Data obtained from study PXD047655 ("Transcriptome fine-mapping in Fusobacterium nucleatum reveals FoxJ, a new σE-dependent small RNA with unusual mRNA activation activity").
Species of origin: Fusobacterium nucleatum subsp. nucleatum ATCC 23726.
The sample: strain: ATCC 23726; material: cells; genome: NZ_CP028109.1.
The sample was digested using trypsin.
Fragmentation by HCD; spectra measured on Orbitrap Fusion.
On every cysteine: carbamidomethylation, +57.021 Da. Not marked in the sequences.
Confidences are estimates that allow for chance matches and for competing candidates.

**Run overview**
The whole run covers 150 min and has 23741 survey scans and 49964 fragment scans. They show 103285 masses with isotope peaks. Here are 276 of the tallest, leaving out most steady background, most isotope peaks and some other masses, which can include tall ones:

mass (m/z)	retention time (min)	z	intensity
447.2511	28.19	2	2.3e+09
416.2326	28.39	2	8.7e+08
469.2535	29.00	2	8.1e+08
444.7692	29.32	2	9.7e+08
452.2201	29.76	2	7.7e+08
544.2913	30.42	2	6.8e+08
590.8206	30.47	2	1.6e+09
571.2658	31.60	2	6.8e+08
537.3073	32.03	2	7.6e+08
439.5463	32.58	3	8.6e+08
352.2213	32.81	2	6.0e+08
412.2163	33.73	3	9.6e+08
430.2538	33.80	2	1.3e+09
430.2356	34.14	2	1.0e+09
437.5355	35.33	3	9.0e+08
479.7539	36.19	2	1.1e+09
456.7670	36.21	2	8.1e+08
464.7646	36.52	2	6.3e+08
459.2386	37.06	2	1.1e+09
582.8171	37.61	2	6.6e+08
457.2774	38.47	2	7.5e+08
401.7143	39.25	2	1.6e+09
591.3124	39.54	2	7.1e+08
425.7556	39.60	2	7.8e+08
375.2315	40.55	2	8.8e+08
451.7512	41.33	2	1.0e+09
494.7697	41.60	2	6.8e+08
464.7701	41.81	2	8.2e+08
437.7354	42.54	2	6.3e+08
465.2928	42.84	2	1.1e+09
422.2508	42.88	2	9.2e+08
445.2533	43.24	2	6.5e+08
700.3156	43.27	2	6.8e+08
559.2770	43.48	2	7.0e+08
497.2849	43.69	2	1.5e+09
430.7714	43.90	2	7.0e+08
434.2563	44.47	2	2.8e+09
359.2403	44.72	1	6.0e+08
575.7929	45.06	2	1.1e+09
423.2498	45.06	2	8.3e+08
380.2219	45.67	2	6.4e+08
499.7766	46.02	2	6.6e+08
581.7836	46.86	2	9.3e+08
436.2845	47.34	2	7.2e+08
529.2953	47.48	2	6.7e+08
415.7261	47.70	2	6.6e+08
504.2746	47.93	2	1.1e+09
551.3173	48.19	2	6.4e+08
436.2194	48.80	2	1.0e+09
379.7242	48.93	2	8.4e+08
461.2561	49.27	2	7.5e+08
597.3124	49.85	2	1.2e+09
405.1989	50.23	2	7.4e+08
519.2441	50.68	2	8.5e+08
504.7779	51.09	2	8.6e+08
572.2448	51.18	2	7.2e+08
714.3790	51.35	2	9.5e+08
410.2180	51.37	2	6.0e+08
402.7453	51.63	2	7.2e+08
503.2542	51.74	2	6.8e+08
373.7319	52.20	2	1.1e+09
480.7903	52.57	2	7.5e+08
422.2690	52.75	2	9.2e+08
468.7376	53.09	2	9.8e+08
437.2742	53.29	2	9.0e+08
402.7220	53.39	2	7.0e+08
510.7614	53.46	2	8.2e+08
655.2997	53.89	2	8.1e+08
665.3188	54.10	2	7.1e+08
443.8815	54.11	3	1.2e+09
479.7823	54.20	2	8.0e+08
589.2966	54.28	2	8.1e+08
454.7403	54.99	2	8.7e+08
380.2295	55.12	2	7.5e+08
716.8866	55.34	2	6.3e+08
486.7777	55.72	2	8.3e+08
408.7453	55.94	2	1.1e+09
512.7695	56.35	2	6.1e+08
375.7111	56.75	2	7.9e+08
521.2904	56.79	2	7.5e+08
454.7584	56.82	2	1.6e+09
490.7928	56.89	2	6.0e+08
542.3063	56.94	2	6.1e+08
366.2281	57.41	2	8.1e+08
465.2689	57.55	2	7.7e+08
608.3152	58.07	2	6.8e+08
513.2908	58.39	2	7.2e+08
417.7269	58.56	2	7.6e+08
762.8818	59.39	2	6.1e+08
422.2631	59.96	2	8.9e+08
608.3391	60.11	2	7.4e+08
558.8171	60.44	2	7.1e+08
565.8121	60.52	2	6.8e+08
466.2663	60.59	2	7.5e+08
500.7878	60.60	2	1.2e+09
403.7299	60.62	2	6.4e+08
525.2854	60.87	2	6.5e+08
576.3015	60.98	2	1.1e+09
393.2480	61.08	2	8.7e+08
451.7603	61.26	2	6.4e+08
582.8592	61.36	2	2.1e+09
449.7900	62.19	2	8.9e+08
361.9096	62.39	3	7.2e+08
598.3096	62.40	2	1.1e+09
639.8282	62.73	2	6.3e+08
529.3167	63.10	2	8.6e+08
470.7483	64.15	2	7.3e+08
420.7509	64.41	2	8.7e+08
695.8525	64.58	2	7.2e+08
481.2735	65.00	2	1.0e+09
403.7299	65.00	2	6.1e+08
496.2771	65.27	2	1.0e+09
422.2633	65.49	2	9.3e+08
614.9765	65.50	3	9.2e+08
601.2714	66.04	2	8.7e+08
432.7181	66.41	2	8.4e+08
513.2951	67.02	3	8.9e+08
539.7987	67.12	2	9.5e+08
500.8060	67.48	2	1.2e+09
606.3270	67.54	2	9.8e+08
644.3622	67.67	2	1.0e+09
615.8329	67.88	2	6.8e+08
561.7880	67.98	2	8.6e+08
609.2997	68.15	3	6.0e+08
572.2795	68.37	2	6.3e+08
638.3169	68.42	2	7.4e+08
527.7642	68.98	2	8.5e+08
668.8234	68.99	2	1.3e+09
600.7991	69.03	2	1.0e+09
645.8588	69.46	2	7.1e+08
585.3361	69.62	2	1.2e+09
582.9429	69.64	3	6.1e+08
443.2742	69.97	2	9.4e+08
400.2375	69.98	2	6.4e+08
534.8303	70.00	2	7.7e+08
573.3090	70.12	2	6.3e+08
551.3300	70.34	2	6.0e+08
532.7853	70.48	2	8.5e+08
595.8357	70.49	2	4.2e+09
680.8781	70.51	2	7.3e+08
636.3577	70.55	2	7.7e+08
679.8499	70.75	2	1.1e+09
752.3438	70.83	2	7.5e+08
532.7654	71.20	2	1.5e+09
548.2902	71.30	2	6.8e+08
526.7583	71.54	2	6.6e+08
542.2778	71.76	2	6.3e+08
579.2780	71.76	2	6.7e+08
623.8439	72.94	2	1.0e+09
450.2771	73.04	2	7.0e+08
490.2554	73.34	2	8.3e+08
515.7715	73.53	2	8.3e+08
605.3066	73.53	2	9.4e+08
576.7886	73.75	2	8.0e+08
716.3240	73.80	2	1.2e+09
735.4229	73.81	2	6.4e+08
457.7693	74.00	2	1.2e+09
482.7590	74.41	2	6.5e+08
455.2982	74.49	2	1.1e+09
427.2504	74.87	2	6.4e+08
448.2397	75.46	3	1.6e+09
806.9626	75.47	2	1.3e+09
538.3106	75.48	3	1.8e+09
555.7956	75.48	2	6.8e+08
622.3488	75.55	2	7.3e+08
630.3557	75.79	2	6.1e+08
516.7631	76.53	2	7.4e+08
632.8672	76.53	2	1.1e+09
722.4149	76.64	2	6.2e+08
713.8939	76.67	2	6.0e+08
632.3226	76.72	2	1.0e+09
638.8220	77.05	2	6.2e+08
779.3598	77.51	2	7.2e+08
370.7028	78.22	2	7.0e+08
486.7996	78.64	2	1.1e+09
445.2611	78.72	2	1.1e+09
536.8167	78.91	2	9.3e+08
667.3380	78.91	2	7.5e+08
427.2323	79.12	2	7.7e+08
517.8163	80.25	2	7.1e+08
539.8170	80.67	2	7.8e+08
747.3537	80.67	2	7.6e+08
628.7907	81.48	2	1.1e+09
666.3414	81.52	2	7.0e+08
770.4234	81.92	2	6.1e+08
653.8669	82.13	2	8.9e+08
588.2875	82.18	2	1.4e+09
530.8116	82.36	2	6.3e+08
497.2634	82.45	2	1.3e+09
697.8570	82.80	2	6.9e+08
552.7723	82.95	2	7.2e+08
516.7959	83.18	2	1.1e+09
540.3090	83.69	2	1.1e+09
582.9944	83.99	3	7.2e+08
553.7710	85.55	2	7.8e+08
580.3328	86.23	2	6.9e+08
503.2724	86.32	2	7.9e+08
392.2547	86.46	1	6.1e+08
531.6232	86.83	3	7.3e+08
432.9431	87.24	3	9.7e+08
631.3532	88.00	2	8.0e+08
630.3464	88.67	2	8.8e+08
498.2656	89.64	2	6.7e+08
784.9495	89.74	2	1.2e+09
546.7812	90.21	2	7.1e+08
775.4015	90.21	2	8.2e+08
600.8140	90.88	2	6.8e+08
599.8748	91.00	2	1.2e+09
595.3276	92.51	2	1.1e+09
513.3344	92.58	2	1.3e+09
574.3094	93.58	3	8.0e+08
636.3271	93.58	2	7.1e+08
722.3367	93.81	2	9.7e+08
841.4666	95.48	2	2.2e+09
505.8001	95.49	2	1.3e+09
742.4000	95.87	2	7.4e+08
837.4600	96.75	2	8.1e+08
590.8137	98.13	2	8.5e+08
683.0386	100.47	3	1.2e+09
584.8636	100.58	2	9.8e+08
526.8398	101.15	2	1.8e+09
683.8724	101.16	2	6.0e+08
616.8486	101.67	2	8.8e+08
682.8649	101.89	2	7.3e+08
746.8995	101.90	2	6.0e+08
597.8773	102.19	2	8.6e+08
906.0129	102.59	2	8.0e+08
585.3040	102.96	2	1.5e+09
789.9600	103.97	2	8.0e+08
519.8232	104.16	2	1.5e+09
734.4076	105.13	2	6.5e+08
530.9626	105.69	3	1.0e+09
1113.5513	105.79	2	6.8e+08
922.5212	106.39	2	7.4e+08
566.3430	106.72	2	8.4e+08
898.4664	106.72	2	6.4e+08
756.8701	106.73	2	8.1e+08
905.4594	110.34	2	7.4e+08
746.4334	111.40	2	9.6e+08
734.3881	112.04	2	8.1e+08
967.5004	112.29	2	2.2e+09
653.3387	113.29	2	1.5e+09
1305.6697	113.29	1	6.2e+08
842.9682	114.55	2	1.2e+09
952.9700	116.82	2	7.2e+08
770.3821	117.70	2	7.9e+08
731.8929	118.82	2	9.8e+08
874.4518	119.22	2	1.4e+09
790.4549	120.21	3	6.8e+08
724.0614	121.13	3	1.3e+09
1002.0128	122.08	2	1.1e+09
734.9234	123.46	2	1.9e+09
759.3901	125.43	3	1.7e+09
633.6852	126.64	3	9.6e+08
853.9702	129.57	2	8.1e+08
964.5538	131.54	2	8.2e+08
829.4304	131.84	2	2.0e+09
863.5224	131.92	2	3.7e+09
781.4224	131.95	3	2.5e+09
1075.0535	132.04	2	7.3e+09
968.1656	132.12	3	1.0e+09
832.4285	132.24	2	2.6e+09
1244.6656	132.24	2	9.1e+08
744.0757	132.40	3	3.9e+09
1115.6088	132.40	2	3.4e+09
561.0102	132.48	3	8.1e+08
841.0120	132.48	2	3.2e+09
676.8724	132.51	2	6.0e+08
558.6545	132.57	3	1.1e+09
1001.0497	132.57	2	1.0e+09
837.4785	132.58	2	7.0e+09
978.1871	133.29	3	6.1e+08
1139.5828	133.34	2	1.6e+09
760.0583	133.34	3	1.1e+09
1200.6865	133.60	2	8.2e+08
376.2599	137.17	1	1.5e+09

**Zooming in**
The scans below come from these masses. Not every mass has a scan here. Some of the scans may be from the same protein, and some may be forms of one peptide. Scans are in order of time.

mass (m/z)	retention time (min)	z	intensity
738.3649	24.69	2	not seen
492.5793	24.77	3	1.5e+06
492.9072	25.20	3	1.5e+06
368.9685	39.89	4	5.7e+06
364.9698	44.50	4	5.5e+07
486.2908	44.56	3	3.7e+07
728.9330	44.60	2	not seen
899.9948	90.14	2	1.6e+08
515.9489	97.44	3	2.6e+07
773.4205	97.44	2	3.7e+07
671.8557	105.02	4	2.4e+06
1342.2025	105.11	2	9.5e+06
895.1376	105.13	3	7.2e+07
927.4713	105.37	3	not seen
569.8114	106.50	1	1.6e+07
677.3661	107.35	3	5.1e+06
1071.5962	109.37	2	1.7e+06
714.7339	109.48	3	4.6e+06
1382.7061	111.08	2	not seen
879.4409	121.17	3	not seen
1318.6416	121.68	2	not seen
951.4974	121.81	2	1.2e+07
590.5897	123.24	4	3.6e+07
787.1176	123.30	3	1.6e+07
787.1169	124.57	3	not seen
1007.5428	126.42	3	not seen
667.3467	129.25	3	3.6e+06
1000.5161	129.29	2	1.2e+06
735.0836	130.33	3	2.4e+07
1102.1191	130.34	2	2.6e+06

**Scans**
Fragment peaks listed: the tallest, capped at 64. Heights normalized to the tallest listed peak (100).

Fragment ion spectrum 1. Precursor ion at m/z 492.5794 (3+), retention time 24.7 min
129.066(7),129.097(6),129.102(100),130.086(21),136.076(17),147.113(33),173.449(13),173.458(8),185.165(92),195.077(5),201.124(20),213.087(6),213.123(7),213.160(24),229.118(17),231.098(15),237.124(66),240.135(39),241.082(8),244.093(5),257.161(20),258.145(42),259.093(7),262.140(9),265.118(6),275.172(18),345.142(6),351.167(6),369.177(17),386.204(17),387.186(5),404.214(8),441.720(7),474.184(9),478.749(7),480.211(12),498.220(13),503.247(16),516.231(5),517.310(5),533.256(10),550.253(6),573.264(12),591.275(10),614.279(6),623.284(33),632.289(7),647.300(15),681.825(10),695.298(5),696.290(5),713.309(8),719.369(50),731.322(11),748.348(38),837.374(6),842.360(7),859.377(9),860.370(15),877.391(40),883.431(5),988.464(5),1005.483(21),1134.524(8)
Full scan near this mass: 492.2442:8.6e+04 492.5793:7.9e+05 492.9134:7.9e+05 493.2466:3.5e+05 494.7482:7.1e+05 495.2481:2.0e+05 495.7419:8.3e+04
Proposed sequence: IVEEKETNEEQK, very strong, 99%
Annotation:
- 147.113: y1+
- 275.172: y2+
- 404.214: y3+
- 533.256: y4+
- 647.300: y5+
- 748.348: y6+
- 877.391: y7+
- 1005.483: y8+
- 503.247: y8++
- 1134.524: y9+
- 632.289: y10++
- 681.825: y11++
- 213.160: b2+
- 129.102: y1-H2O+
- 130.086: y1-NH3+
- 257.161: y2-H2O+
- 258.145: y2-NH3+
- 386.204: y3-H2O+
- 387.186: y3-NH3+
- 516.231: y4-NH3+
- 731.322: y6-NH3+
- 859.377: y7-H2O+
- 860.370: y7-NH3+
- 988.464: y8-NH3+
- 623.284: y10-H2O++
- 185.165: a2+
- 201.124: int VE-CO
- 213.087: int ET-H2O
- 229.118: int VE
- 231.098: int ET
- 241.082: int EE-H2O
- 244.093: int NE
- 259.093: int EE
- 345.142: int ETN
- 474.184: int ETNE

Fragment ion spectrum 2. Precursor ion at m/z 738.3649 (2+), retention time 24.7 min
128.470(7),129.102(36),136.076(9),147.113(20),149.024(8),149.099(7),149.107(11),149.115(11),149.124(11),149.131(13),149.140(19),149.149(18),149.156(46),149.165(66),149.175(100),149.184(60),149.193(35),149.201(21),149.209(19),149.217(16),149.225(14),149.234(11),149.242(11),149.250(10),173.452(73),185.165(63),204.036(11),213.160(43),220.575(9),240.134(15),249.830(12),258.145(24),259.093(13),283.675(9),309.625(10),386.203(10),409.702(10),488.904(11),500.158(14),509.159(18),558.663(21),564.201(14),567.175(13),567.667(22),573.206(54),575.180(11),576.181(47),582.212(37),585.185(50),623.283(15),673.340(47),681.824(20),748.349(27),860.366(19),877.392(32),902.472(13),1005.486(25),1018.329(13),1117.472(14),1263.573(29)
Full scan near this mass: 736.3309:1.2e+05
Same neutral mass as scan 1, in a different charge state and at about the same time. Recurring here: scan 1's b2+, y1+, y6+, y7+, y8+ and y11++.
Proposed sequence: IVEEKETNEEQK, very strong, 99%
Annotation:
- 147.113: y1+
- 748.349: y6+
- 877.392: y7+
- 1005.486: y8+
- 1263.573: y10+
- 681.824: y11++
- 213.160: b2+
- 129.102: y1-H2O+
- 258.145: y2-NH3+
- 386.203: y3-H2O+
- 860.366: y7-NH3+
- 623.283: y10-H2O++
- 185.165: a2+

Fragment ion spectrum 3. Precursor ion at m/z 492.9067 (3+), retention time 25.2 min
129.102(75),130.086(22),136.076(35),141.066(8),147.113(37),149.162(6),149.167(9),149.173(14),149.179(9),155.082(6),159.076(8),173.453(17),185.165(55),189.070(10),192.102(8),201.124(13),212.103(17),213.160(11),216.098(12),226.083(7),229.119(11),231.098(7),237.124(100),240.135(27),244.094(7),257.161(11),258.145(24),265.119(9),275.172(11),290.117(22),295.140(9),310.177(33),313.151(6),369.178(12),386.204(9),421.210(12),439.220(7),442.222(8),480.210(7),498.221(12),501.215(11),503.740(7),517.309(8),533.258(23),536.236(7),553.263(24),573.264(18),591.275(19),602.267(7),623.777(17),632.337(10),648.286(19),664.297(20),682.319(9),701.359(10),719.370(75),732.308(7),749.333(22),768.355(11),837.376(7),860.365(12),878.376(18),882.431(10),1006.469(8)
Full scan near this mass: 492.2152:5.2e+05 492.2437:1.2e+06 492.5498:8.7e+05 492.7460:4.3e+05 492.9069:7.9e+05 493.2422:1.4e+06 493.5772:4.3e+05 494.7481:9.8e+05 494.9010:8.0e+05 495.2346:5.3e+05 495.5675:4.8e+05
Compared with scan 1, the neutral mass is about 0.98 Da heavier. Shared peaks include scan 1's b2+, y1+, y2+ and y4+. Shifted by that mass, divided by the ion's charge: that scan's y5+ to 648.286, y6+ to 749.333, y7+ to 878.376, y8+ to 1006.469, y8++ to 503.740.
Proposed sequence: IVEEKETN[Deamidated]EEQK, very strong, 99%
Annotation:
- 147.113: y1+
- 275.172: y2+
- 533.258: y4+
- 648.286: y5+
- 749.333: y6+
- 878.376: y7+
- 1006.469: y8+
- 503.740: y8++
- 682.319: y11++
- 213.160: b2+
- 129.102: y1-H2O+
- 130.086: y1-NH3+
- 257.161: y2-H2O+
- 258.145: y2-NH3+
- 386.204: y3-H2O+
- 732.308: y6-NH3+
- 860.365: y7-H2O+
- 623.777: y10-H2O++
- 185.165: a2+

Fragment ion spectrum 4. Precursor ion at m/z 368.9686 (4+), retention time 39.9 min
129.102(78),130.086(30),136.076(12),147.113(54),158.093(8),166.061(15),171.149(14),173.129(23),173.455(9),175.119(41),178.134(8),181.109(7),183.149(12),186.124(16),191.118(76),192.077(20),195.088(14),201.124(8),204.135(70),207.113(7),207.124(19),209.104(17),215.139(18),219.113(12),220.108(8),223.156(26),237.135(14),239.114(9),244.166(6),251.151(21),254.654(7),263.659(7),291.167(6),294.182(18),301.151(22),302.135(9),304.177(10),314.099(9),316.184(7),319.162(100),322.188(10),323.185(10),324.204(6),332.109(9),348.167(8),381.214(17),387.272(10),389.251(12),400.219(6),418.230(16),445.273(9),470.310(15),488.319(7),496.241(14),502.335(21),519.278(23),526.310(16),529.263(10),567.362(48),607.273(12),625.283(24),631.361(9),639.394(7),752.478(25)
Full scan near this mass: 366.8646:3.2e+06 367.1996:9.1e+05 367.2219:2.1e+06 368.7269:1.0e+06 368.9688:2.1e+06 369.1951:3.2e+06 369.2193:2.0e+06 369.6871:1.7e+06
Proposed sequence: VVHLAHGKPM[Oxidation]IVR, strong, 90%
Annotation:
- 175.119: y1+
- 387.272: y3+
- 631.361: y5+
- 316.184: y5++
- 158.093: y1-NH3+
- 470.310: y4-CH4SO+
- 567.362: y5-CH4SO+
- 752.478: y7-CH4SO+
- 171.149: a2+

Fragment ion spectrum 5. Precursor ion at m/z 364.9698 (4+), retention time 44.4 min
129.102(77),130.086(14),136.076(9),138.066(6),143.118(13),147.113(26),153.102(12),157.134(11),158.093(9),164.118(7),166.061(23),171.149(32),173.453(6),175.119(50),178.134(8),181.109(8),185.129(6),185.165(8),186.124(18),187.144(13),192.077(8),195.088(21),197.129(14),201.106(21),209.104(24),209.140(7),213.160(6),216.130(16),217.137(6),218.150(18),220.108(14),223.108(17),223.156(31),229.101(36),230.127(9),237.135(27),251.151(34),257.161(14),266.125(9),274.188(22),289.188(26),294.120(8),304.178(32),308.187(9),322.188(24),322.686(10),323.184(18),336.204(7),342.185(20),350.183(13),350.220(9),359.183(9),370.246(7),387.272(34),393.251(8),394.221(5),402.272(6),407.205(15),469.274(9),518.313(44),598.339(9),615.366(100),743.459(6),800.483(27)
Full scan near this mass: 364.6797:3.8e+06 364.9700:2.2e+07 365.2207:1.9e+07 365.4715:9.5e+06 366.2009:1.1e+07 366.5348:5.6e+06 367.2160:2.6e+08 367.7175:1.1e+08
Relative to scan 4, the neutral mass is about 16.00 Da lighter. Shared peaks include that scan's y1+ and y3+. Shifted by that mass, divided by the ion's charge: that scan's y5+ to 615.366, y5++ to 308.187.
Proposed sequence: VVHLAHGKPMIVR, very strong, 98%
Annotation:
- 175.119: y1+
- 274.188: y2+
- 387.272: y3+
- 518.313: y4+
- 615.366: y5+
- 308.187: y5++
- 743.459: y6+
- 800.483: y7+
- 469.274: y8++
- 336.204: b3+
- 158.093: y1-NH3+
- 257.161: y2-NH3+
- 370.246: y3-NH3+
- 598.339: y5-NH3+
- 171.149: a2+
- 266.125: int AHG
- 322.188: int HLA
- 323.184: int HGK
- 342.185: int PMI
- 350.220: int VHL
- 394.221: int AHGK

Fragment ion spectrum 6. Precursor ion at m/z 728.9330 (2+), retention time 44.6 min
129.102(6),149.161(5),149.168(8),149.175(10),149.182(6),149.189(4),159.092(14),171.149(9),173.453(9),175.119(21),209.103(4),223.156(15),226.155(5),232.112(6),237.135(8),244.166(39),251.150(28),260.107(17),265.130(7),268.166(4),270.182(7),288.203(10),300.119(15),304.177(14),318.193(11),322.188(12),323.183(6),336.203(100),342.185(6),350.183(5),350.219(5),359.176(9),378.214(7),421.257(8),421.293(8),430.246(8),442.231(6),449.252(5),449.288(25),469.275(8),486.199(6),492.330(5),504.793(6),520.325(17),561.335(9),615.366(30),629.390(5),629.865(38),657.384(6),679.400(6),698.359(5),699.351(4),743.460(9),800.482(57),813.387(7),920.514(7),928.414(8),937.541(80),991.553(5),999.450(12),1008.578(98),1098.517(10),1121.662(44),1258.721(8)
The same neutral mass as scan 5, in a different charge state and at about the same time. Recurring here: scan 5's b3+, y1+, y5+, y6+, y7+ and y8++.
Proposed sequence: VVHLAHGKPMIVR, very strong, 99%
Annotation:
- 175.119: y1+
- 615.366: y5+
- 743.460: y6+
- 800.482: y7+
- 937.541: y8+
- 469.275: y8++
- 1008.578: y9+
- 504.793: y9++
- 1121.662: y10+
- 561.335: y10++
- 1258.721: y11+
- 629.865: y11++
- 679.400: y12++
- 336.203: b3+
- 449.288: b4+
- 520.325: b5+
- 657.384: b6+
- 920.514: y8-NH3+
- 991.553: y9-NH3+
- 318.193: b3-H2O+
- 171.149: a2+
- 421.293: a4+
- 492.330: a5+
- 629.390: a6+
- 209.103: int AH
- 223.156: int HL-CO
- 226.155: int KP
- 237.135: int VH
- 251.150: int HL
- 322.188: int HLA
- 323.183: int HGK
- 342.185: int PMI
- 350.219: int VHL
- 421.257: int VHLA

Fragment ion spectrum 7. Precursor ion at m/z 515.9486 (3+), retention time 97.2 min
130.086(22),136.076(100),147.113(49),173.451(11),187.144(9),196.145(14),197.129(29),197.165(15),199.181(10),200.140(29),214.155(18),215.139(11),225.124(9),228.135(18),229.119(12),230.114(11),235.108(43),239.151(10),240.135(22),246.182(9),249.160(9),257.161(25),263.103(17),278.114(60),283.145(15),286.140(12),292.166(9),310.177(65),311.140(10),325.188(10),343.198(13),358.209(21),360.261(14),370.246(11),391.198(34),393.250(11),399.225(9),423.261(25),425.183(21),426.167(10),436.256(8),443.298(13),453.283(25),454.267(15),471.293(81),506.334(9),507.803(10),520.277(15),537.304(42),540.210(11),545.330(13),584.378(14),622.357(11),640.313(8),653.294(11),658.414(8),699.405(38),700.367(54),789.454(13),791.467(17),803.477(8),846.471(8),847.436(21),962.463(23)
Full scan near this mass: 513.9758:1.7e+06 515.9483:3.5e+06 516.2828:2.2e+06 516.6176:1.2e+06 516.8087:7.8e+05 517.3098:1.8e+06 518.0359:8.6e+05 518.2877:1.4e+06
Proposed sequence: KQTLIDFYNLYK, very strong, 99%
Annotation:
- 147.113: y1+
- 310.177: y2+
- 423.261: y3+
- 537.304: y4+
- 700.367: y5+
- 847.436: y6+
- 962.463: y7+
- 257.161: b2+
- 358.209: b3+
- 471.293: b4+
- 584.378: b5+
- 699.405: b6+
- 846.471: b7+
- 130.086: y1-NH3+
- 292.166: y2-H2O+
- 520.277: y4-NH3+
- 239.151: b2-H2O+
- 240.135: b2-NH3+
- 453.283: b4-H2O+
- 454.267: b4-NH3+
- 443.298: a4+
- 187.144: int TL-CO
- 197.129: int TL-H2O
- 200.140: int NL-CO
- 215.139: int TL
- 228.135: int NL
- 229.119: int ID
- 230.114: int QT
- 235.108: int DF-CO
- 263.103: int DF
- 278.114: int YN
- 283.145: int FY-CO
- 311.140: int FY
- 325.188: int QTL-H2O
- 343.198: int QTL
- 391.198: int YNL
- 425.183: int FYN
- 426.167: int DFY
- 540.210: int DFYN
- 136.076: imm Y

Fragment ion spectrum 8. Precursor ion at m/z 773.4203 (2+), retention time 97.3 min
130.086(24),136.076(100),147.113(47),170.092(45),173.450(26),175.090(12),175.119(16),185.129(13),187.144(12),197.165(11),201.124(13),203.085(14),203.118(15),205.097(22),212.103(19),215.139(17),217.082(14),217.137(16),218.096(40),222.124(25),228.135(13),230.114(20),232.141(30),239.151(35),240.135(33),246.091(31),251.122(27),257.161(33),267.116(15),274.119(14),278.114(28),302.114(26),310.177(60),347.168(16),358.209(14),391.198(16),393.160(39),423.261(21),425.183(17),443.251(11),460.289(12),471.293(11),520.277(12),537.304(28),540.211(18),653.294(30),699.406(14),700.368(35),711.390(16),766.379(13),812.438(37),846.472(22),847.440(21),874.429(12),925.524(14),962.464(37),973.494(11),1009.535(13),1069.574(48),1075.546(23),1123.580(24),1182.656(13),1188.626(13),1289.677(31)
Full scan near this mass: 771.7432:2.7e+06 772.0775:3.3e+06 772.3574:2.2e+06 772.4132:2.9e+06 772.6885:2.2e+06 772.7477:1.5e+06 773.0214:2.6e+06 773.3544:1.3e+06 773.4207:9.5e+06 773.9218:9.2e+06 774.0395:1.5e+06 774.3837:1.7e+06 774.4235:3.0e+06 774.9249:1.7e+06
Same neutral mass as scan 7, in a different charge state and at about the same time. The peaks in common include scan 7's b7+, y1+, y2+, y3+, y4+, y5+, y6+ and y7+.
Proposed sequence: KQTLIDFYNLYK, very strong, 99%
Annotation:
- 147.113: y1+
- 310.177: y2+
- 423.261: y3+
- 537.304: y4+
- 700.368: y5+
- 847.440: y6+
- 962.464: y7+
- 1075.546: y8+
- 1188.626: y9+
- 1289.677: y10+
- 257.161: b2+
- 358.209: b3+
- 471.293: b4+
- 699.406: b6+
- 846.472: b7+
- 1009.535: b8+
- 1123.580: b9+
- 130.086: y1-NH3+
- 520.277: y4-NH3+
- 239.151: b2-H2O+
- 240.135: b2-NH3+
- 187.144: int TL-CO
- 212.103: int QT-H2O
- 215.139: int TL
- 228.135: int NL
- 230.114: int QT
- 278.114: int YN
- 391.198: int YNL
- 425.183: int FYN
- 443.251: int TLID
- 540.211: int DFYN
- 136.076: imm Y
Likely also present: NMFMYSEDDLGSITNHTALR (3+, m/z 772.35): y1+ 175.119, b2+ 246.091, b3+ 393.160, y4+ 460.289, y6+ 711.390, y7+ 812.438, y8+ 925.524, y10+ 1069.574, y11+ 1182.656

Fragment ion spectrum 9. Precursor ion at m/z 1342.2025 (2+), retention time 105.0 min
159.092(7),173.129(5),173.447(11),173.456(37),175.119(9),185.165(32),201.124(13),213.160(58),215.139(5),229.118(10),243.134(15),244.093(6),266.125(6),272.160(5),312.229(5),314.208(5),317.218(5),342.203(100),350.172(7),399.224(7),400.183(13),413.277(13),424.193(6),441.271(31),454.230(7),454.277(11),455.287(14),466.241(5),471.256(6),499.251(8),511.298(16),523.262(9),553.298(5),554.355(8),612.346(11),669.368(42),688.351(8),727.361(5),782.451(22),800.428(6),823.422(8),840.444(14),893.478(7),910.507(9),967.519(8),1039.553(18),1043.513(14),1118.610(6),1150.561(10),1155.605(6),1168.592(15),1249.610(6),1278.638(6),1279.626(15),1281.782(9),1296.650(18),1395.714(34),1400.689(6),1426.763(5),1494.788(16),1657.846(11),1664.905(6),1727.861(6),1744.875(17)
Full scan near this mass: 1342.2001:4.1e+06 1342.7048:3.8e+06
Proposed sequence: VLEVLGNDVSYVVQEEQLGTGHAVK, very strong, 99%
Annotation:
- 317.218: y3+
- 454.277: y4+
- 511.298: y5+
- 612.346: y6+
- 669.368: y7+
- 782.451: y8+
- 910.507: y9+
- 1039.553: y10+
- 1168.592: y11+
- 1296.650: y12+
- 1395.714: y13+
- 1494.788: y14+
- 1657.846: y15+
- 1744.875: y16+
- 213.160: b2+
- 342.203: b3+
- 441.271: b4+
- 554.355: b5+
- 840.444: b8+
- 893.478: y9-NH3+
- 1278.638: y12-H2O+
- 1279.626: y12-NH3+
- 1727.861: y16-NH3+
- 823.422: b8-NH3+
- 185.165: a2+
- 314.208: a3+
- 413.277: a4+
- 201.124: int EV-CO
- 215.139: int LE-CO
- 229.118: int EV
- 243.134: int LE
- 266.125: int GHA
- 272.160: int LGT
- 350.172: int VSY
- 399.224: int EVLG
- 400.183: int LGND
- 455.287: int LEVL

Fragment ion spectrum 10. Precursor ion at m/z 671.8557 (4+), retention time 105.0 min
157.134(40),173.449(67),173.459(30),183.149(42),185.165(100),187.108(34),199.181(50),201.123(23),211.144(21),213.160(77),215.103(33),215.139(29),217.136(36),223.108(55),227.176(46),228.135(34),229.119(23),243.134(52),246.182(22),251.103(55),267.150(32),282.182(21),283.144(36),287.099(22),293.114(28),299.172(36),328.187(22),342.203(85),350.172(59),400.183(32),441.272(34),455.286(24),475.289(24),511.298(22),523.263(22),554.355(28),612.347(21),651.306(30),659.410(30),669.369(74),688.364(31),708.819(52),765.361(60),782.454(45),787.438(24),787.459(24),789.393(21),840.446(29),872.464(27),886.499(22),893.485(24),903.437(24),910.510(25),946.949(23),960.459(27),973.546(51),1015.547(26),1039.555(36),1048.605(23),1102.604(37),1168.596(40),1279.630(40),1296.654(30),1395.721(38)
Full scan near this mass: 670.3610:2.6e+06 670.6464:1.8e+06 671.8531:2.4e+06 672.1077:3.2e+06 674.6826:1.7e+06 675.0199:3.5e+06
Proposed sequence: VLEVLGNDVSYVVQEEQLGTGHAVK picked at isotope +1, very strong, 99%
Annotation:
- 246.182: y2+
- 511.298: y5+
- 612.347: y6+
- 669.369: y7+
- 782.454: y8+
- 910.510: y9+
- 1039.555: y10+
- 1168.596: y11+
- 1296.654: y12+
- 1395.721: y13+
- 213.160: b2+
- 342.203: b3+
- 441.272: b4+
- 554.355: b5+
- 840.446: b8+
- 893.485: y9-NH3+
- 1279.630: y12-NH3+
- 185.165: a2+
- 287.099: int GND
- 299.172: int QLG
- 350.172: int VSY
- 400.183: int LGND
- 455.286: int LEVL

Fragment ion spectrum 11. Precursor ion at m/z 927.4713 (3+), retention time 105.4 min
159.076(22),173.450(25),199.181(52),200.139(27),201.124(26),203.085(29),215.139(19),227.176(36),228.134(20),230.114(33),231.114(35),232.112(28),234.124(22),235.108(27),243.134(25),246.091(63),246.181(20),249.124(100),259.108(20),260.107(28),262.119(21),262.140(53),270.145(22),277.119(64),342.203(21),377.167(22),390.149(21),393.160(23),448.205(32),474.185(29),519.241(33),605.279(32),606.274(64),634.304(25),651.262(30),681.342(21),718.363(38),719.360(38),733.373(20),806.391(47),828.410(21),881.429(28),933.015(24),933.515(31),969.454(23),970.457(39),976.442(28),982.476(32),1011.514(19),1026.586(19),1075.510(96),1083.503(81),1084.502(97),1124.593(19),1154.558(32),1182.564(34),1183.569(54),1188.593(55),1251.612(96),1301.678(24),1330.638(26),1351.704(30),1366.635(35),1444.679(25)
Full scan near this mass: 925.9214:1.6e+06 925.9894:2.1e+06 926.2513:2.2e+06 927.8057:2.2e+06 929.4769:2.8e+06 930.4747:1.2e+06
Proposed sequence: KNTALM[Oxidation]EDGVILIDPATTYIDDEVK, very strong, 99%
Annotation:
- 246.181: y2+
- 605.279: y5+
- 718.363: y6+
- 881.429: y7+
- 982.476: y8+
- 1154.558: y10+
- 1251.612: y11+
- 1366.635: y12+
- 976.442: b9+
- 1075.510: b10+
- 1188.593: b11+
- 1301.678: b12+
- 1011.514: b10-CH4SO+
- 1124.593: b11-CH4SO+
- 270.145: int PAT
- 342.203: int LID
Likely also present: EFMNFVNYSLSAADDK (2+, m/z 925.92): y2+ 262.140, b2+ 277.119, y3+ 377.167, y4+ 448.205, y5+ 519.241, y6+ 606.274, y7+ 719.360, y8+ 806.391, y9+ 969.454, y10+ 1083.503, y11+ 1182.564

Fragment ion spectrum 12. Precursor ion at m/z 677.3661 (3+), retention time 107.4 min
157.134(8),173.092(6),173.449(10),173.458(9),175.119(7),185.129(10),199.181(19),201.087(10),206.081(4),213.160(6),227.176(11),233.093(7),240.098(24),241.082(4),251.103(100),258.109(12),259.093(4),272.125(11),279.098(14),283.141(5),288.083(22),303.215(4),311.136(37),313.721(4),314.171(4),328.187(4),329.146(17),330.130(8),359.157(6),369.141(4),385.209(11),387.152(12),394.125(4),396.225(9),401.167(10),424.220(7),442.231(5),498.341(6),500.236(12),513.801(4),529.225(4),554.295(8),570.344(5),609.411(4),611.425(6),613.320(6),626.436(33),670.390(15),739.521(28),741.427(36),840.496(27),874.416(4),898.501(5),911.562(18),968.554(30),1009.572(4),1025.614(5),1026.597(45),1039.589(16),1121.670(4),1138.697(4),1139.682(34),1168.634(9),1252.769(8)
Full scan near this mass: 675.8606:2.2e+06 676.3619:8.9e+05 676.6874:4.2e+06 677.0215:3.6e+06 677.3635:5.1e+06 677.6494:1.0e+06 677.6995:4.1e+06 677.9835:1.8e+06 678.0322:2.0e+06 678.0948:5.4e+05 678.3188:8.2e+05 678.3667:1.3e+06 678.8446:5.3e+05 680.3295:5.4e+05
Proposed sequence: DYDGDVLIIN[Deamidated]GDIPLIRK, very strong, 99%
Annotation:
- 303.215: y2+
- 626.436: y5+
- 313.721: y5++
- 739.521: y6+
- 911.562: y8+
- 1026.597: y9+
- 513.801: y9++
- 1139.682: y10+
- 570.344: y10++
- 1252.769: y11+
- 279.098: b2+
- 394.125: b3+
- 609.411: y5-NH3+
- 1009.572: y9-NH3+
- 1121.670: y10-H2O+
- 251.103: a2+
- 272.125: int GDV
- 288.083: int DGD
- 328.187: int DVL
- 385.209: int GDVL
- 387.152: int DGDV
- 401.167: int IN[Deamidated]GD

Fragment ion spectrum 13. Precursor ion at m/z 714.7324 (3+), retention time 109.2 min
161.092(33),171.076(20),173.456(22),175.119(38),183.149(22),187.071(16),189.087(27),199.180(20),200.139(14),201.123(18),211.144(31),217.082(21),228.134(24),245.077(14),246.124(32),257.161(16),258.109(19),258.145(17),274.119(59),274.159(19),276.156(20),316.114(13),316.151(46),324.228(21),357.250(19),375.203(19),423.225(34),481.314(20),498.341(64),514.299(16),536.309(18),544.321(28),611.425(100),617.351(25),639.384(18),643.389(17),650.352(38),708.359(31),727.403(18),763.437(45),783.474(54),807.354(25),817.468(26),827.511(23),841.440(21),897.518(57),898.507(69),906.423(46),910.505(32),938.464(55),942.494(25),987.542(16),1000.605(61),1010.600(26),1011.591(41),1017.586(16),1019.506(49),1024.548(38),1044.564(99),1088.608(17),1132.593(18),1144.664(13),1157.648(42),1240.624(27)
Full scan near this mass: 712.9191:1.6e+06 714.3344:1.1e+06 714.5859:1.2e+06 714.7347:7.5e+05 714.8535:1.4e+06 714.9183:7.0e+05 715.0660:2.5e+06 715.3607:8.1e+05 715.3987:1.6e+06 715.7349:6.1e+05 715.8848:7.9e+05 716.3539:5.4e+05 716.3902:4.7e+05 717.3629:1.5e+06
Proposed sequence: IKDYDGDVLIINGDIPLIR, very strong, 99%
Annotation:
- 175.119: y1+
- 498.341: y4+
- 611.425: y5+
- 783.474: y7+
- 897.518: y8+
- 1010.600: y9+
- 807.354: b7+
- 906.423: b8+
- 1019.506: b9+
- 1132.593: b10+
- 481.314: y4-NH3+
- 942.494: y17-NH3++
- 324.228: int IPL
Likely also present: TSSENFLNLFEK (2+, m/z 714.85): b2+ 189.087, y2+ 276.156, y3+ 423.225, y4+ 536.309, y5+ 650.352, y6+ 763.437, y7+ 910.505, y8+ 1024.548, y10+ 1240.624

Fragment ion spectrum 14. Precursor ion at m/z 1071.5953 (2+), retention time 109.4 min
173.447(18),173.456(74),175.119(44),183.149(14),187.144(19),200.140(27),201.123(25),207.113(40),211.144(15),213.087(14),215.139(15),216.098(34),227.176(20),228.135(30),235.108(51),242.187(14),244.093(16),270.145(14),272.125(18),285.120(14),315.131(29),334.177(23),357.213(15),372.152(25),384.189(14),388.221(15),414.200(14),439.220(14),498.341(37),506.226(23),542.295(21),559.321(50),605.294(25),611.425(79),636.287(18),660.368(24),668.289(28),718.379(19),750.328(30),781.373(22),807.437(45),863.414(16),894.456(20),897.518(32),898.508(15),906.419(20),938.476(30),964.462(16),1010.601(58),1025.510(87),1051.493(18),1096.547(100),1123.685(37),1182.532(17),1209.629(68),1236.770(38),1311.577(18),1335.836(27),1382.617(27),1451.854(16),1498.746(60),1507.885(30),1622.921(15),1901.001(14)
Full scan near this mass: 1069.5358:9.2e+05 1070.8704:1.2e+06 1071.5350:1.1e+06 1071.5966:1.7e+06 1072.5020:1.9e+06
The same neutral mass as scan 13, in a different charge state and at about the same time. Recurring here: that scan's b8+, y1+, y4+, y5+, y8+ and y9+.
Proposed sequence: IKDYDGDVLIINGDIPLIR, very strong, 99%
Annotation:
- 175.119: y1+
- 498.341: y4+
- 611.425: y5+
- 897.518: y8+
- 1010.601: y9+
- 1123.685: y10+
- 1236.770: y11+
- 1335.836: y12+
- 1507.885: y14+
- 1622.921: y15+
- 1901.001: y17+
- 242.187: b2+
- 357.213: b3+
- 906.419: b8+
- 272.125: int GDV
Likely also present: SFVAGADIAEMSTLNSDEGTK (2+, m/z 1072.00): b2+ 235.108, b3+ 334.177, y6+ 636.287, y7+ 750.328, y8+ 863.414, y9+ 964.462, y10+ 1051.493, y11+ 1182.532, y12+ 1311.577, y13+ 1382.617

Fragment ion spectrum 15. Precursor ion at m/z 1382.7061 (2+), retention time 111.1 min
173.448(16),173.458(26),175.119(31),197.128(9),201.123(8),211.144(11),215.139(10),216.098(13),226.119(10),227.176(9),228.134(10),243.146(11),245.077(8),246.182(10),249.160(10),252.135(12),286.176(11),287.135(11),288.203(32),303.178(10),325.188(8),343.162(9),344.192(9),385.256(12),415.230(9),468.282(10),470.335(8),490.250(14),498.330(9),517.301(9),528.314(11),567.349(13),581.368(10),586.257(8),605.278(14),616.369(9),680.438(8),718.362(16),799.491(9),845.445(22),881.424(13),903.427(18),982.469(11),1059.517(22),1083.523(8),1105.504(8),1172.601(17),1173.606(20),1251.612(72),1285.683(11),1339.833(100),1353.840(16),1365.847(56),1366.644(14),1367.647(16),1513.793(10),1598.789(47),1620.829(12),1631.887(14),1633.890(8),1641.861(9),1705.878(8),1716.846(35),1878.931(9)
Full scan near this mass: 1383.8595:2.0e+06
Compared with scan 11, this peptide measures about 15.99 Da lighter. Shared peaks include scan 11's y2+, y5+, y6+, y7+, y8+, y11+ and y12+. Moved by the same mass: that scan's b10+ to 1059.517, b11+ to 1172.601, b12+ to 1285.683.
Proposed sequence: KNTALMEDGVILIDPATTYIDDEVK, very strong, 99%
Annotation:
- 246.182: y2+
- 490.250: y4+
- 605.278: y5+
- 718.362: y6+
- 881.424: y7+
- 982.469: y8+
- 1083.523: y9+
- 1251.612: y11+
- 1366.644: y12+
- 1705.878: y15+
- 243.146: b2+
- 344.192: b3+
- 415.230: b4+
- 528.314: b5+
- 903.427: b8+
- 1059.517: b10+
- 1172.601: b11+
- 1285.683: b12+
- 1513.793: b14+
- 226.119: b2-NH3+
- 286.176: int TAL
- 287.135: int NTA
- 1173.606: b11+ iso1
- 1367.647: y12+ iso1

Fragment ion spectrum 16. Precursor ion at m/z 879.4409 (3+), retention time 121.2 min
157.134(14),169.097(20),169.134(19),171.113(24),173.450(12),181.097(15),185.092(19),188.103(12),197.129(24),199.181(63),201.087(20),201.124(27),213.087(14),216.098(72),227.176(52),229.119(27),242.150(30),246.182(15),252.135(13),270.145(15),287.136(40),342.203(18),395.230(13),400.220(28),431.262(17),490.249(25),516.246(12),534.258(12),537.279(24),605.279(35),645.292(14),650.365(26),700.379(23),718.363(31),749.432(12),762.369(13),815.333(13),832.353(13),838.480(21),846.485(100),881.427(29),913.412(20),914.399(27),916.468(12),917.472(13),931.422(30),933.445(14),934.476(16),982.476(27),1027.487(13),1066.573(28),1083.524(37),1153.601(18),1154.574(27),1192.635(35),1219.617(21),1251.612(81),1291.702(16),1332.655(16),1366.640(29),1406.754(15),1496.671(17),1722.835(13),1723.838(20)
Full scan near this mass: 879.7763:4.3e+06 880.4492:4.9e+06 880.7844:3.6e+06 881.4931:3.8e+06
Relative to scan 15, the neutral mass is about 128.10 Da lighter. Shared peaks include that scan's y4+, y5+, y6+, y7+, y8+, y9+, y11+ and y12+. Moved by the same mass: scan 15's b3+ to 216.098 (b2+ here), b4+ to 287.136 (b3+ here), b5+ to 400.220 (b4+ here), b10+ to 931.422 (b9+ here).
Proposed sequence: NTALMEDGVILIDPATTYIDDEVK, very strong, 99%
Annotation:
- 246.182: y2+
- 490.249: y4+
- 605.279: y5+
- 718.363: y6+
- 881.427: y7+
- 982.476: y8+
- 1083.524: y9+
- 1251.612: y11+
- 1366.640: y12+
- 216.098: b2+
- 287.136: b3+
- 400.220: b4+
- 832.353: b8+
- 931.422: b9+
- 815.333: b8-NH3+
- 913.412: b9-H2O+
- 914.399: b9-NH3+
- 1027.487: b10-NH3+
- 188.103: a2+
- 252.135: int PAT-H2O
- 270.145: int PAT
- 342.203: int LID
- 534.258: int PATTY

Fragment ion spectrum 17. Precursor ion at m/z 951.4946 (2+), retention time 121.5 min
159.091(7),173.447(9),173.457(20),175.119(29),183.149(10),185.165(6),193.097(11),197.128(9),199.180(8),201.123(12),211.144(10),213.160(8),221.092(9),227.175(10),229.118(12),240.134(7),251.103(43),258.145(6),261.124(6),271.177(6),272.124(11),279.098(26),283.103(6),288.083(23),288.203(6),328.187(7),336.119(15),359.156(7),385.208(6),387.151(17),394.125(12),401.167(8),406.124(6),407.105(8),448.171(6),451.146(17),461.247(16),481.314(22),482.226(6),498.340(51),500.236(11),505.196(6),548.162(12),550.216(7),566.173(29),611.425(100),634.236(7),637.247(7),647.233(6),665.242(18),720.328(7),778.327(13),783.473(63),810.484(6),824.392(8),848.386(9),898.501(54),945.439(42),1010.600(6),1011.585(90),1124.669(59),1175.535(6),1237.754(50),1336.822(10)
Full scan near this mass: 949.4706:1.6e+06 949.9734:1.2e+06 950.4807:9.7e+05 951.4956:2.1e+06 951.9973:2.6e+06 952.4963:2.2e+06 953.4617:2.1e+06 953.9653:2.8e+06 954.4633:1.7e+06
Relative to scan 12, the neutral mass is about 128.10 Da lighter. The peaks in common include scan 12's b2+ and b3+. Shifted by that mass: scan 12's y2+ to 175.119 (y1+ here), y5+ to 498.340 (y4+ here), y6+ to 611.425 (y5+ here), y8+ to 783.473 (y7+ here), y9+ to 898.501 (y8+ here).
Proposed sequence: DYDGDVLIIN[Deamidated]GDIPLIR, very strong, 99%
Annotation:
- 175.119: y1+
- 288.203: y2+
- 498.340: y4+
- 611.425: y5+
- 783.473: y7+
- 898.501: y8+
- 1011.585: y9+
- 1124.669: y10+
- 1237.754: y11+
- 1336.822: y12+
- 279.098: b2+
- 394.125: b3+
- 451.146: b4+
- 566.173: b5+
- 665.242: b6+
- 778.327: b7+
- 271.177: y2-NH3+
- 481.314: y4-NH3+
- 548.162: b5-H2O+
- 647.233: b6-H2O+
- 251.103: a2+
- 637.247: a6+
- 183.149: int IP-CO
- 185.165: int VL-CO
- 199.180: int LI-CO
- 201.123: int IN[Deamidated]-CO
- 211.144: int IP
- 213.160: int VL
- 227.175: int LI
- 229.118: int IN[Deamidated]
- 272.124: int GDV
- 288.083: int DGD
- 328.187: int DVL
- 336.119: int YDG
- 385.208: int GDVL
- 387.151: int DGDV
- 401.167: int IN[Deamidated]GD

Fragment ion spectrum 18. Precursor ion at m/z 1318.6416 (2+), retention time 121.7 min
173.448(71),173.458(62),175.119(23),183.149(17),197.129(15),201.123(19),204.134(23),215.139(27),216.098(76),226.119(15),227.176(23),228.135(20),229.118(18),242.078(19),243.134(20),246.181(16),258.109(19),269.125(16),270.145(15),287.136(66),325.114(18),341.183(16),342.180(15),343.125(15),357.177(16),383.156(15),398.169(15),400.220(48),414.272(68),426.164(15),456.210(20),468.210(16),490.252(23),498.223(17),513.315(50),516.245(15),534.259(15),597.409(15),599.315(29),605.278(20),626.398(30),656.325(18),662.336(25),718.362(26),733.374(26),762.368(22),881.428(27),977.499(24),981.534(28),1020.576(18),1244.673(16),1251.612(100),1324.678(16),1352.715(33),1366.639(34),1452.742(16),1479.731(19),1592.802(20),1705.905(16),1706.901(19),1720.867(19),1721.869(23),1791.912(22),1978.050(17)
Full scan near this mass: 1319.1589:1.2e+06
The same neutral mass as scan 16, in a different charge state. Shared peaks include scan 16's b4+, y2+, y4+, y5+, y6+, y7+, y11+ and y12+.
Proposed sequence: NTALMEDGVILIDPATTYIDDEVK, strong, 90%
Annotation:
- 246.181: y2+
- 490.252: y4+
- 605.278: y5+
- 718.362: y6+
- 881.428: y7+
- 1251.612: y11+
- 1366.639: y12+
- 1479.731: y13+
- 1592.802: y14+
- 1705.905: y15+
- 216.098: b2+
- 287.136: b3+
- 400.220: b4+
- 269.125: b3-H2O+
- 270.145: int PAT
- 534.259: int PATTY
- 1706.901: y15+ iso1

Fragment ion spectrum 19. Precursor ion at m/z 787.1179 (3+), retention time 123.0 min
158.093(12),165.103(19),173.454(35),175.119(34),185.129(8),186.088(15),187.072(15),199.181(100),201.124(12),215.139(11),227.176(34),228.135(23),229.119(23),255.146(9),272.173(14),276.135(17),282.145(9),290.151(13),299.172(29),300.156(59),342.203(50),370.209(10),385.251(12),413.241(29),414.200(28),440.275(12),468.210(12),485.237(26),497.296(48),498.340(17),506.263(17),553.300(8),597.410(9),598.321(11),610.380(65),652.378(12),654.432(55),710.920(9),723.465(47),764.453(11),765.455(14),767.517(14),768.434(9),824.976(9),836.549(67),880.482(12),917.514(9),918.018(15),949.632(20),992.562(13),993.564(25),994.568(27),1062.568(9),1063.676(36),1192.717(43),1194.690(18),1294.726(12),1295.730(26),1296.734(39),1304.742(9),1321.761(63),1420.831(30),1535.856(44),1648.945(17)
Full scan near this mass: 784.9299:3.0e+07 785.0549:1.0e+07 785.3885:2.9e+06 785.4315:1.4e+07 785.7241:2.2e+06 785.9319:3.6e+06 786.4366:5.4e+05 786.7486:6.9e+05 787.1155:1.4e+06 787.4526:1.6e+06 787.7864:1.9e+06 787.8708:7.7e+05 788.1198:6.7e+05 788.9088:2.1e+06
Proposed sequence: IIDALNALDVEENILILGHKR, very strong, 99%
Annotation:
- 175.119: y1+
- 440.275: y3+
- 497.296: y4+
- 610.380: y5+
- 723.465: y6+
- 836.549: y7+
- 949.632: y8+
- 1063.676: y9+
- 1192.717: y10+
- 1321.761: y11+
- 1420.831: y12+
- 710.920: y12++
- 1535.856: y13+
- 768.434: y13++
- 1648.945: y14+
- 824.976: y14++
- 917.514: y16++
- 227.176: b2+
- 342.203: b3+
- 413.241: b4+
- 158.093: y1-NH3+
- 1304.742: y11-NH3+
- 652.378: y11-H2O++
- 199.181: a2+
- 185.129: int AL
- 186.088: int NA
- 187.072: int DA
- 201.124: int ID-CO
- 228.135: int LN
- 229.119: int ID
- 299.172: int ALN
- 300.156: int IDA
- 370.209: int ALNA
- 414.200: int DALN
- 918.018: y16++ iso1
Likely also present: AAFVNDGTIEVSGEEAIGVILPR (3+, m/z 786.42): y2+ 272.173, b3+ 290.151, y4+ 498.340, y5+ 597.410, y6+ 654.432, y7+ 767.517

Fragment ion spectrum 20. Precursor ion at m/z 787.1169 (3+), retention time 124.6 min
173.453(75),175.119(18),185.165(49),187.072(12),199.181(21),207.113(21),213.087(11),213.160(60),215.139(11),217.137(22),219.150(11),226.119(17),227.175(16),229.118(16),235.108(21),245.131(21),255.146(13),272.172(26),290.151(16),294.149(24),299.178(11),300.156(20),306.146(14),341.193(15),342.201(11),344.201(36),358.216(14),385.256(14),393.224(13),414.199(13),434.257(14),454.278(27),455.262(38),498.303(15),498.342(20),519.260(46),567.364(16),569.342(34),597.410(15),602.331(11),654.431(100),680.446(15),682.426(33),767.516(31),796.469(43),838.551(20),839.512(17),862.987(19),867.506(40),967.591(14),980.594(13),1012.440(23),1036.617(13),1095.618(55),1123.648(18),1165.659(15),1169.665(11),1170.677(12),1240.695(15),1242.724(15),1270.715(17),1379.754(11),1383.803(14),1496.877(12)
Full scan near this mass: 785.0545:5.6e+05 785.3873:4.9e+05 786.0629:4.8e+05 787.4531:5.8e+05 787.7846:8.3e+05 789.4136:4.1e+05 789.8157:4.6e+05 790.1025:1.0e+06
Proposed sequence: RIIDALNALDVEENILILGHK, very strong, 99%
Annotation:
- 341.193: y3+
- 454.278: y4+
- 567.364: y5+
- 680.446: y6+
- 1036.617: y9+
- 1165.659: y10+
- 1379.754: y12+
- 498.303: b4+
- 569.342: b5+
- 682.426: b6+
- 796.469: b7+
- 867.506: b8+
- 434.257: b8++
- 980.594: b9+
- 1095.618: b10+
- 654.431: a6+
- 839.512: a8+
- 300.156: int IDA
- 342.201: int IID
- 414.199: int DALN

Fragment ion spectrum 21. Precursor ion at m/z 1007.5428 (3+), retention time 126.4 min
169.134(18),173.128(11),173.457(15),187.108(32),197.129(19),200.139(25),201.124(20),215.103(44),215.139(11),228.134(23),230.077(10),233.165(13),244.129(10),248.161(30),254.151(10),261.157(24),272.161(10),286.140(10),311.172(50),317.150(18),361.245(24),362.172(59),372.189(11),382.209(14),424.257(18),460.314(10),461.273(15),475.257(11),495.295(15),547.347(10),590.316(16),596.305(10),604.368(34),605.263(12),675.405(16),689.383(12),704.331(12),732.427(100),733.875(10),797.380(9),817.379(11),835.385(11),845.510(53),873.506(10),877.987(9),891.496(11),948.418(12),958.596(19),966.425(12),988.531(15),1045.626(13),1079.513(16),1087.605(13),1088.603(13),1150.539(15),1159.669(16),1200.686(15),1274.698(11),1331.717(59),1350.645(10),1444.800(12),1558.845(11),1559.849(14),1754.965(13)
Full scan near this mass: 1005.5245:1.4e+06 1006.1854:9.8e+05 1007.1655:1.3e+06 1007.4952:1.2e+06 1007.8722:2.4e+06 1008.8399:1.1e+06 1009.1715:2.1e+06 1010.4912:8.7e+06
Proposed sequence: EVFIGSDTM[Oxidation]LVAPVTIGDNSLIGAGSVITK, strong, 90%
Annotation:
- 248.161: y2+
- 361.245: y3+
- 460.314: y4+
- 547.347: y5+
- 604.368: y6+
- 675.405: y7+
- 732.427: y8+
- 845.510: y9+
- 958.596: y10+
- 1045.626: y11+
- 1159.669: y12+
- 1274.698: y13+
- 1331.717: y14+
- 1444.800: y15+
- 201.124: a2+
- 244.129: int GSV
- 254.151: int TIG-H2O
- 272.161: int TIG
- 286.140: int IGD

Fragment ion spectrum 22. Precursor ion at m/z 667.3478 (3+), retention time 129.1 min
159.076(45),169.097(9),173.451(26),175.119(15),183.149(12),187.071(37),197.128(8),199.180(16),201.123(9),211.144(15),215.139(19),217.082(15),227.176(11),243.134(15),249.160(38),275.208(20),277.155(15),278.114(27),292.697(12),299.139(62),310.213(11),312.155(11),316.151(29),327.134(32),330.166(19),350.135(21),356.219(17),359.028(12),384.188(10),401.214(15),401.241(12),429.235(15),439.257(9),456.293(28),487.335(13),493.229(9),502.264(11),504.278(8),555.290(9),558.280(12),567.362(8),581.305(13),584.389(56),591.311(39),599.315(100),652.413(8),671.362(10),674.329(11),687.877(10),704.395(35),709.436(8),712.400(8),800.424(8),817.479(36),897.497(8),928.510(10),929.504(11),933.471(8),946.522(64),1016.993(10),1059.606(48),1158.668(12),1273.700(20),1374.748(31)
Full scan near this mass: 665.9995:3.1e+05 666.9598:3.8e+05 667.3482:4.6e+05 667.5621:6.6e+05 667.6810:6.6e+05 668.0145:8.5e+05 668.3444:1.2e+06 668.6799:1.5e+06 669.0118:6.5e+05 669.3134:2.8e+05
Proposed sequence: GEYYITDVIEILSNDKK, very strong, 99%
Annotation:
- 275.208: y2+
- 504.278: y4+
- 591.311: y5+
- 704.395: y6+
- 817.479: y7+
- 946.522: y8+
- 1059.606: y9+
- 1158.668: y10+
- 1273.700: y11+
- 1374.748: y12+
- 687.877: y12++
- 187.071: b2+
- 350.135: b3+
- 928.510: y8-H2O+
- 159.076: a2+
- 312.155: int ITD-H2O
- 316.151: int TDV
- 330.166: int ITD
- 356.219: int IEI
- 429.235: int ITDV
- 493.229: int YITD

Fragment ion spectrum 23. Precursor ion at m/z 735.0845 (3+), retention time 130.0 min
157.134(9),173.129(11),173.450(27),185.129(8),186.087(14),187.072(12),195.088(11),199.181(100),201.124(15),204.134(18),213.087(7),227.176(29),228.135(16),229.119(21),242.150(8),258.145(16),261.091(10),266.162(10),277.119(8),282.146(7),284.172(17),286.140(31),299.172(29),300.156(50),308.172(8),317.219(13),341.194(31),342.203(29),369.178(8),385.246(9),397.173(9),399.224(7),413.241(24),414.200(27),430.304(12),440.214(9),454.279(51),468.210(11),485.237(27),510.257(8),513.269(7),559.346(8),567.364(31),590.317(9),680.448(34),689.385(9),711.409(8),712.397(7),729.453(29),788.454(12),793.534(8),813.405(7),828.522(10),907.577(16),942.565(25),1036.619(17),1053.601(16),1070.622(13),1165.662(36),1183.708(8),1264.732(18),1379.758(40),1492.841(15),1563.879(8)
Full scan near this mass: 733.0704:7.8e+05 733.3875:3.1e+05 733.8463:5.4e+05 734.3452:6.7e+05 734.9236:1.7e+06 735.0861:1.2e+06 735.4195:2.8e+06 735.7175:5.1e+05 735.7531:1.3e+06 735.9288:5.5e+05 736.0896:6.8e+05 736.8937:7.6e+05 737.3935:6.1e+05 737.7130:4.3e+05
Against scan 20, the neutral mass is about 156.10 Da lighter. Shared peaks include scan 20's y3+, y4+, y5+, y6+, y9+, y10+ and y12+. Shifted by that mass: that scan's b4+ to 342.203 (b3+ here), b5+ to 413.241 (b4+ here), b8+ to 711.409 (b7+ here).
Proposed sequence: IIDALNALDVEENILILGHK, very strong, 99%
Annotation:
- 284.172: y2+
- 341.194: y3+
- 454.279: y4+
- 567.364: y5+
- 680.448: y6+
- 793.534: y7+
- 907.577: y8+
- 1036.619: y9+
- 1165.662: y10+
- 1264.732: y11+
- 1379.758: y12+
- 1492.841: y13+
- 1563.879: y14+
- 227.176: b2+
- 342.203: b3+
- 413.241: b4+
- 711.409: b7+
- 266.162: y2-H2O+
- 199.181: a2+
- 385.246: a4+
- 157.134: int AL-CO
- 185.129: int AL
- 186.087: int NA
- 187.072: int DA
- 195.088: int GH
- 201.124: int ID-CO
- 228.135: int LN
- 229.119: int ID
- 299.172: int ALN
- 300.156: int IDA
- 308.172: int LGH
- 399.224: int ALDV
- 414.200: int DALN

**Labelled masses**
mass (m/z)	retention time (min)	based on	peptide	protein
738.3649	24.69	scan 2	IVEEKETNEEQK	a variant or close relative of glmU
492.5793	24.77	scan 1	IVEEKETNEEQK	a variant or close relative of glmU
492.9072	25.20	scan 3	IVEEKETN[Deamidated]EEQK	a variant or close relative of glmU
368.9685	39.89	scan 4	VVHLAHGKPM[Oxidation]IVR	glmU
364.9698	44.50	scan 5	VVHLAHGKPMIVR	glmU
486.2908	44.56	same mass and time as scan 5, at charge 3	VVHLAHGKPMIVR	glmU
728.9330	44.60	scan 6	VVHLAHGKPMIVR	glmU
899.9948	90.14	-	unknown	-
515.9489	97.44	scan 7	KQTLIDFYNLYK	glmU
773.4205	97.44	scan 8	KQTLIDFYNLYK	glmU
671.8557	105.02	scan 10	VLEVLGNDVSYVVQEEQLGTGHAVK picked at isotope +1	glmU
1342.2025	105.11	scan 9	VLEVLGNDVSYVVQEEQLGTGHAVK	glmU
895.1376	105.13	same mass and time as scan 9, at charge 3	VLEVLGNDVSYVVQEEQLGTGHAVK	glmU
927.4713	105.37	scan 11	KNTALM[Oxidation]EDGVILIDPATTYIDDEVK	glmU
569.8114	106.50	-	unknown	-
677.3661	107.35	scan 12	DYDGDVLIIN[Deamidated]GDIPLIRK	glmU
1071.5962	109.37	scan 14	IKDYDGDVLIINGDIPLIR	glmU
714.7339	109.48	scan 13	IKDYDGDVLIINGDIPLIR	glmU
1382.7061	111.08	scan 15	KNTALMEDGVILIDPATTYIDDEVK	glmU
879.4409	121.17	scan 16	NTALMEDGVILIDPATTYIDDEVK	glmU
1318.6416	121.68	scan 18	NTALMEDGVILIDPATTYIDDEVK	glmU
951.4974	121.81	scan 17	DYDGDVLIIN[Deamidated]GDIPLIR	glmU
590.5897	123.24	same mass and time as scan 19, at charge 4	IIDALNALDVEENILILGHKR	a variant or close relative of glmU
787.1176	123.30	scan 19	IIDALNALDVEENILILGHKR	a variant or close relative of glmU
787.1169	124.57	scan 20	RIIDALNALDVEENILILGHK	a variant or close relative of glmU
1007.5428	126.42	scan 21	EVFIGSDTM[Oxidation]LVAPVTIGDNSLIGAGSVITK	a variant or close relative of glmU
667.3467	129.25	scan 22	GEYYITDVIEILSNDKK	glmU
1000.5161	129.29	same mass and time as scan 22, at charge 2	GEYYITDVIEILSNDKK	glmU
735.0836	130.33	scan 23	IIDALNALDVEENILILGHK	a variant or close relative of glmU
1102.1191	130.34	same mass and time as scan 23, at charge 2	IIDALNALDVEENILILGHK	a variant or close relative of glmU

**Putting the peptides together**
- Scans 1, 2, 3, 4, 5, 6, 7, 8, 9, 10, 11, 12, 13, 14, 15, 16, 17, 18, 19, 20, 21, 22 and 23: 14 peptides of Bifunctional protein GlmU (glmU, Q8RHM3) or of its close relatives.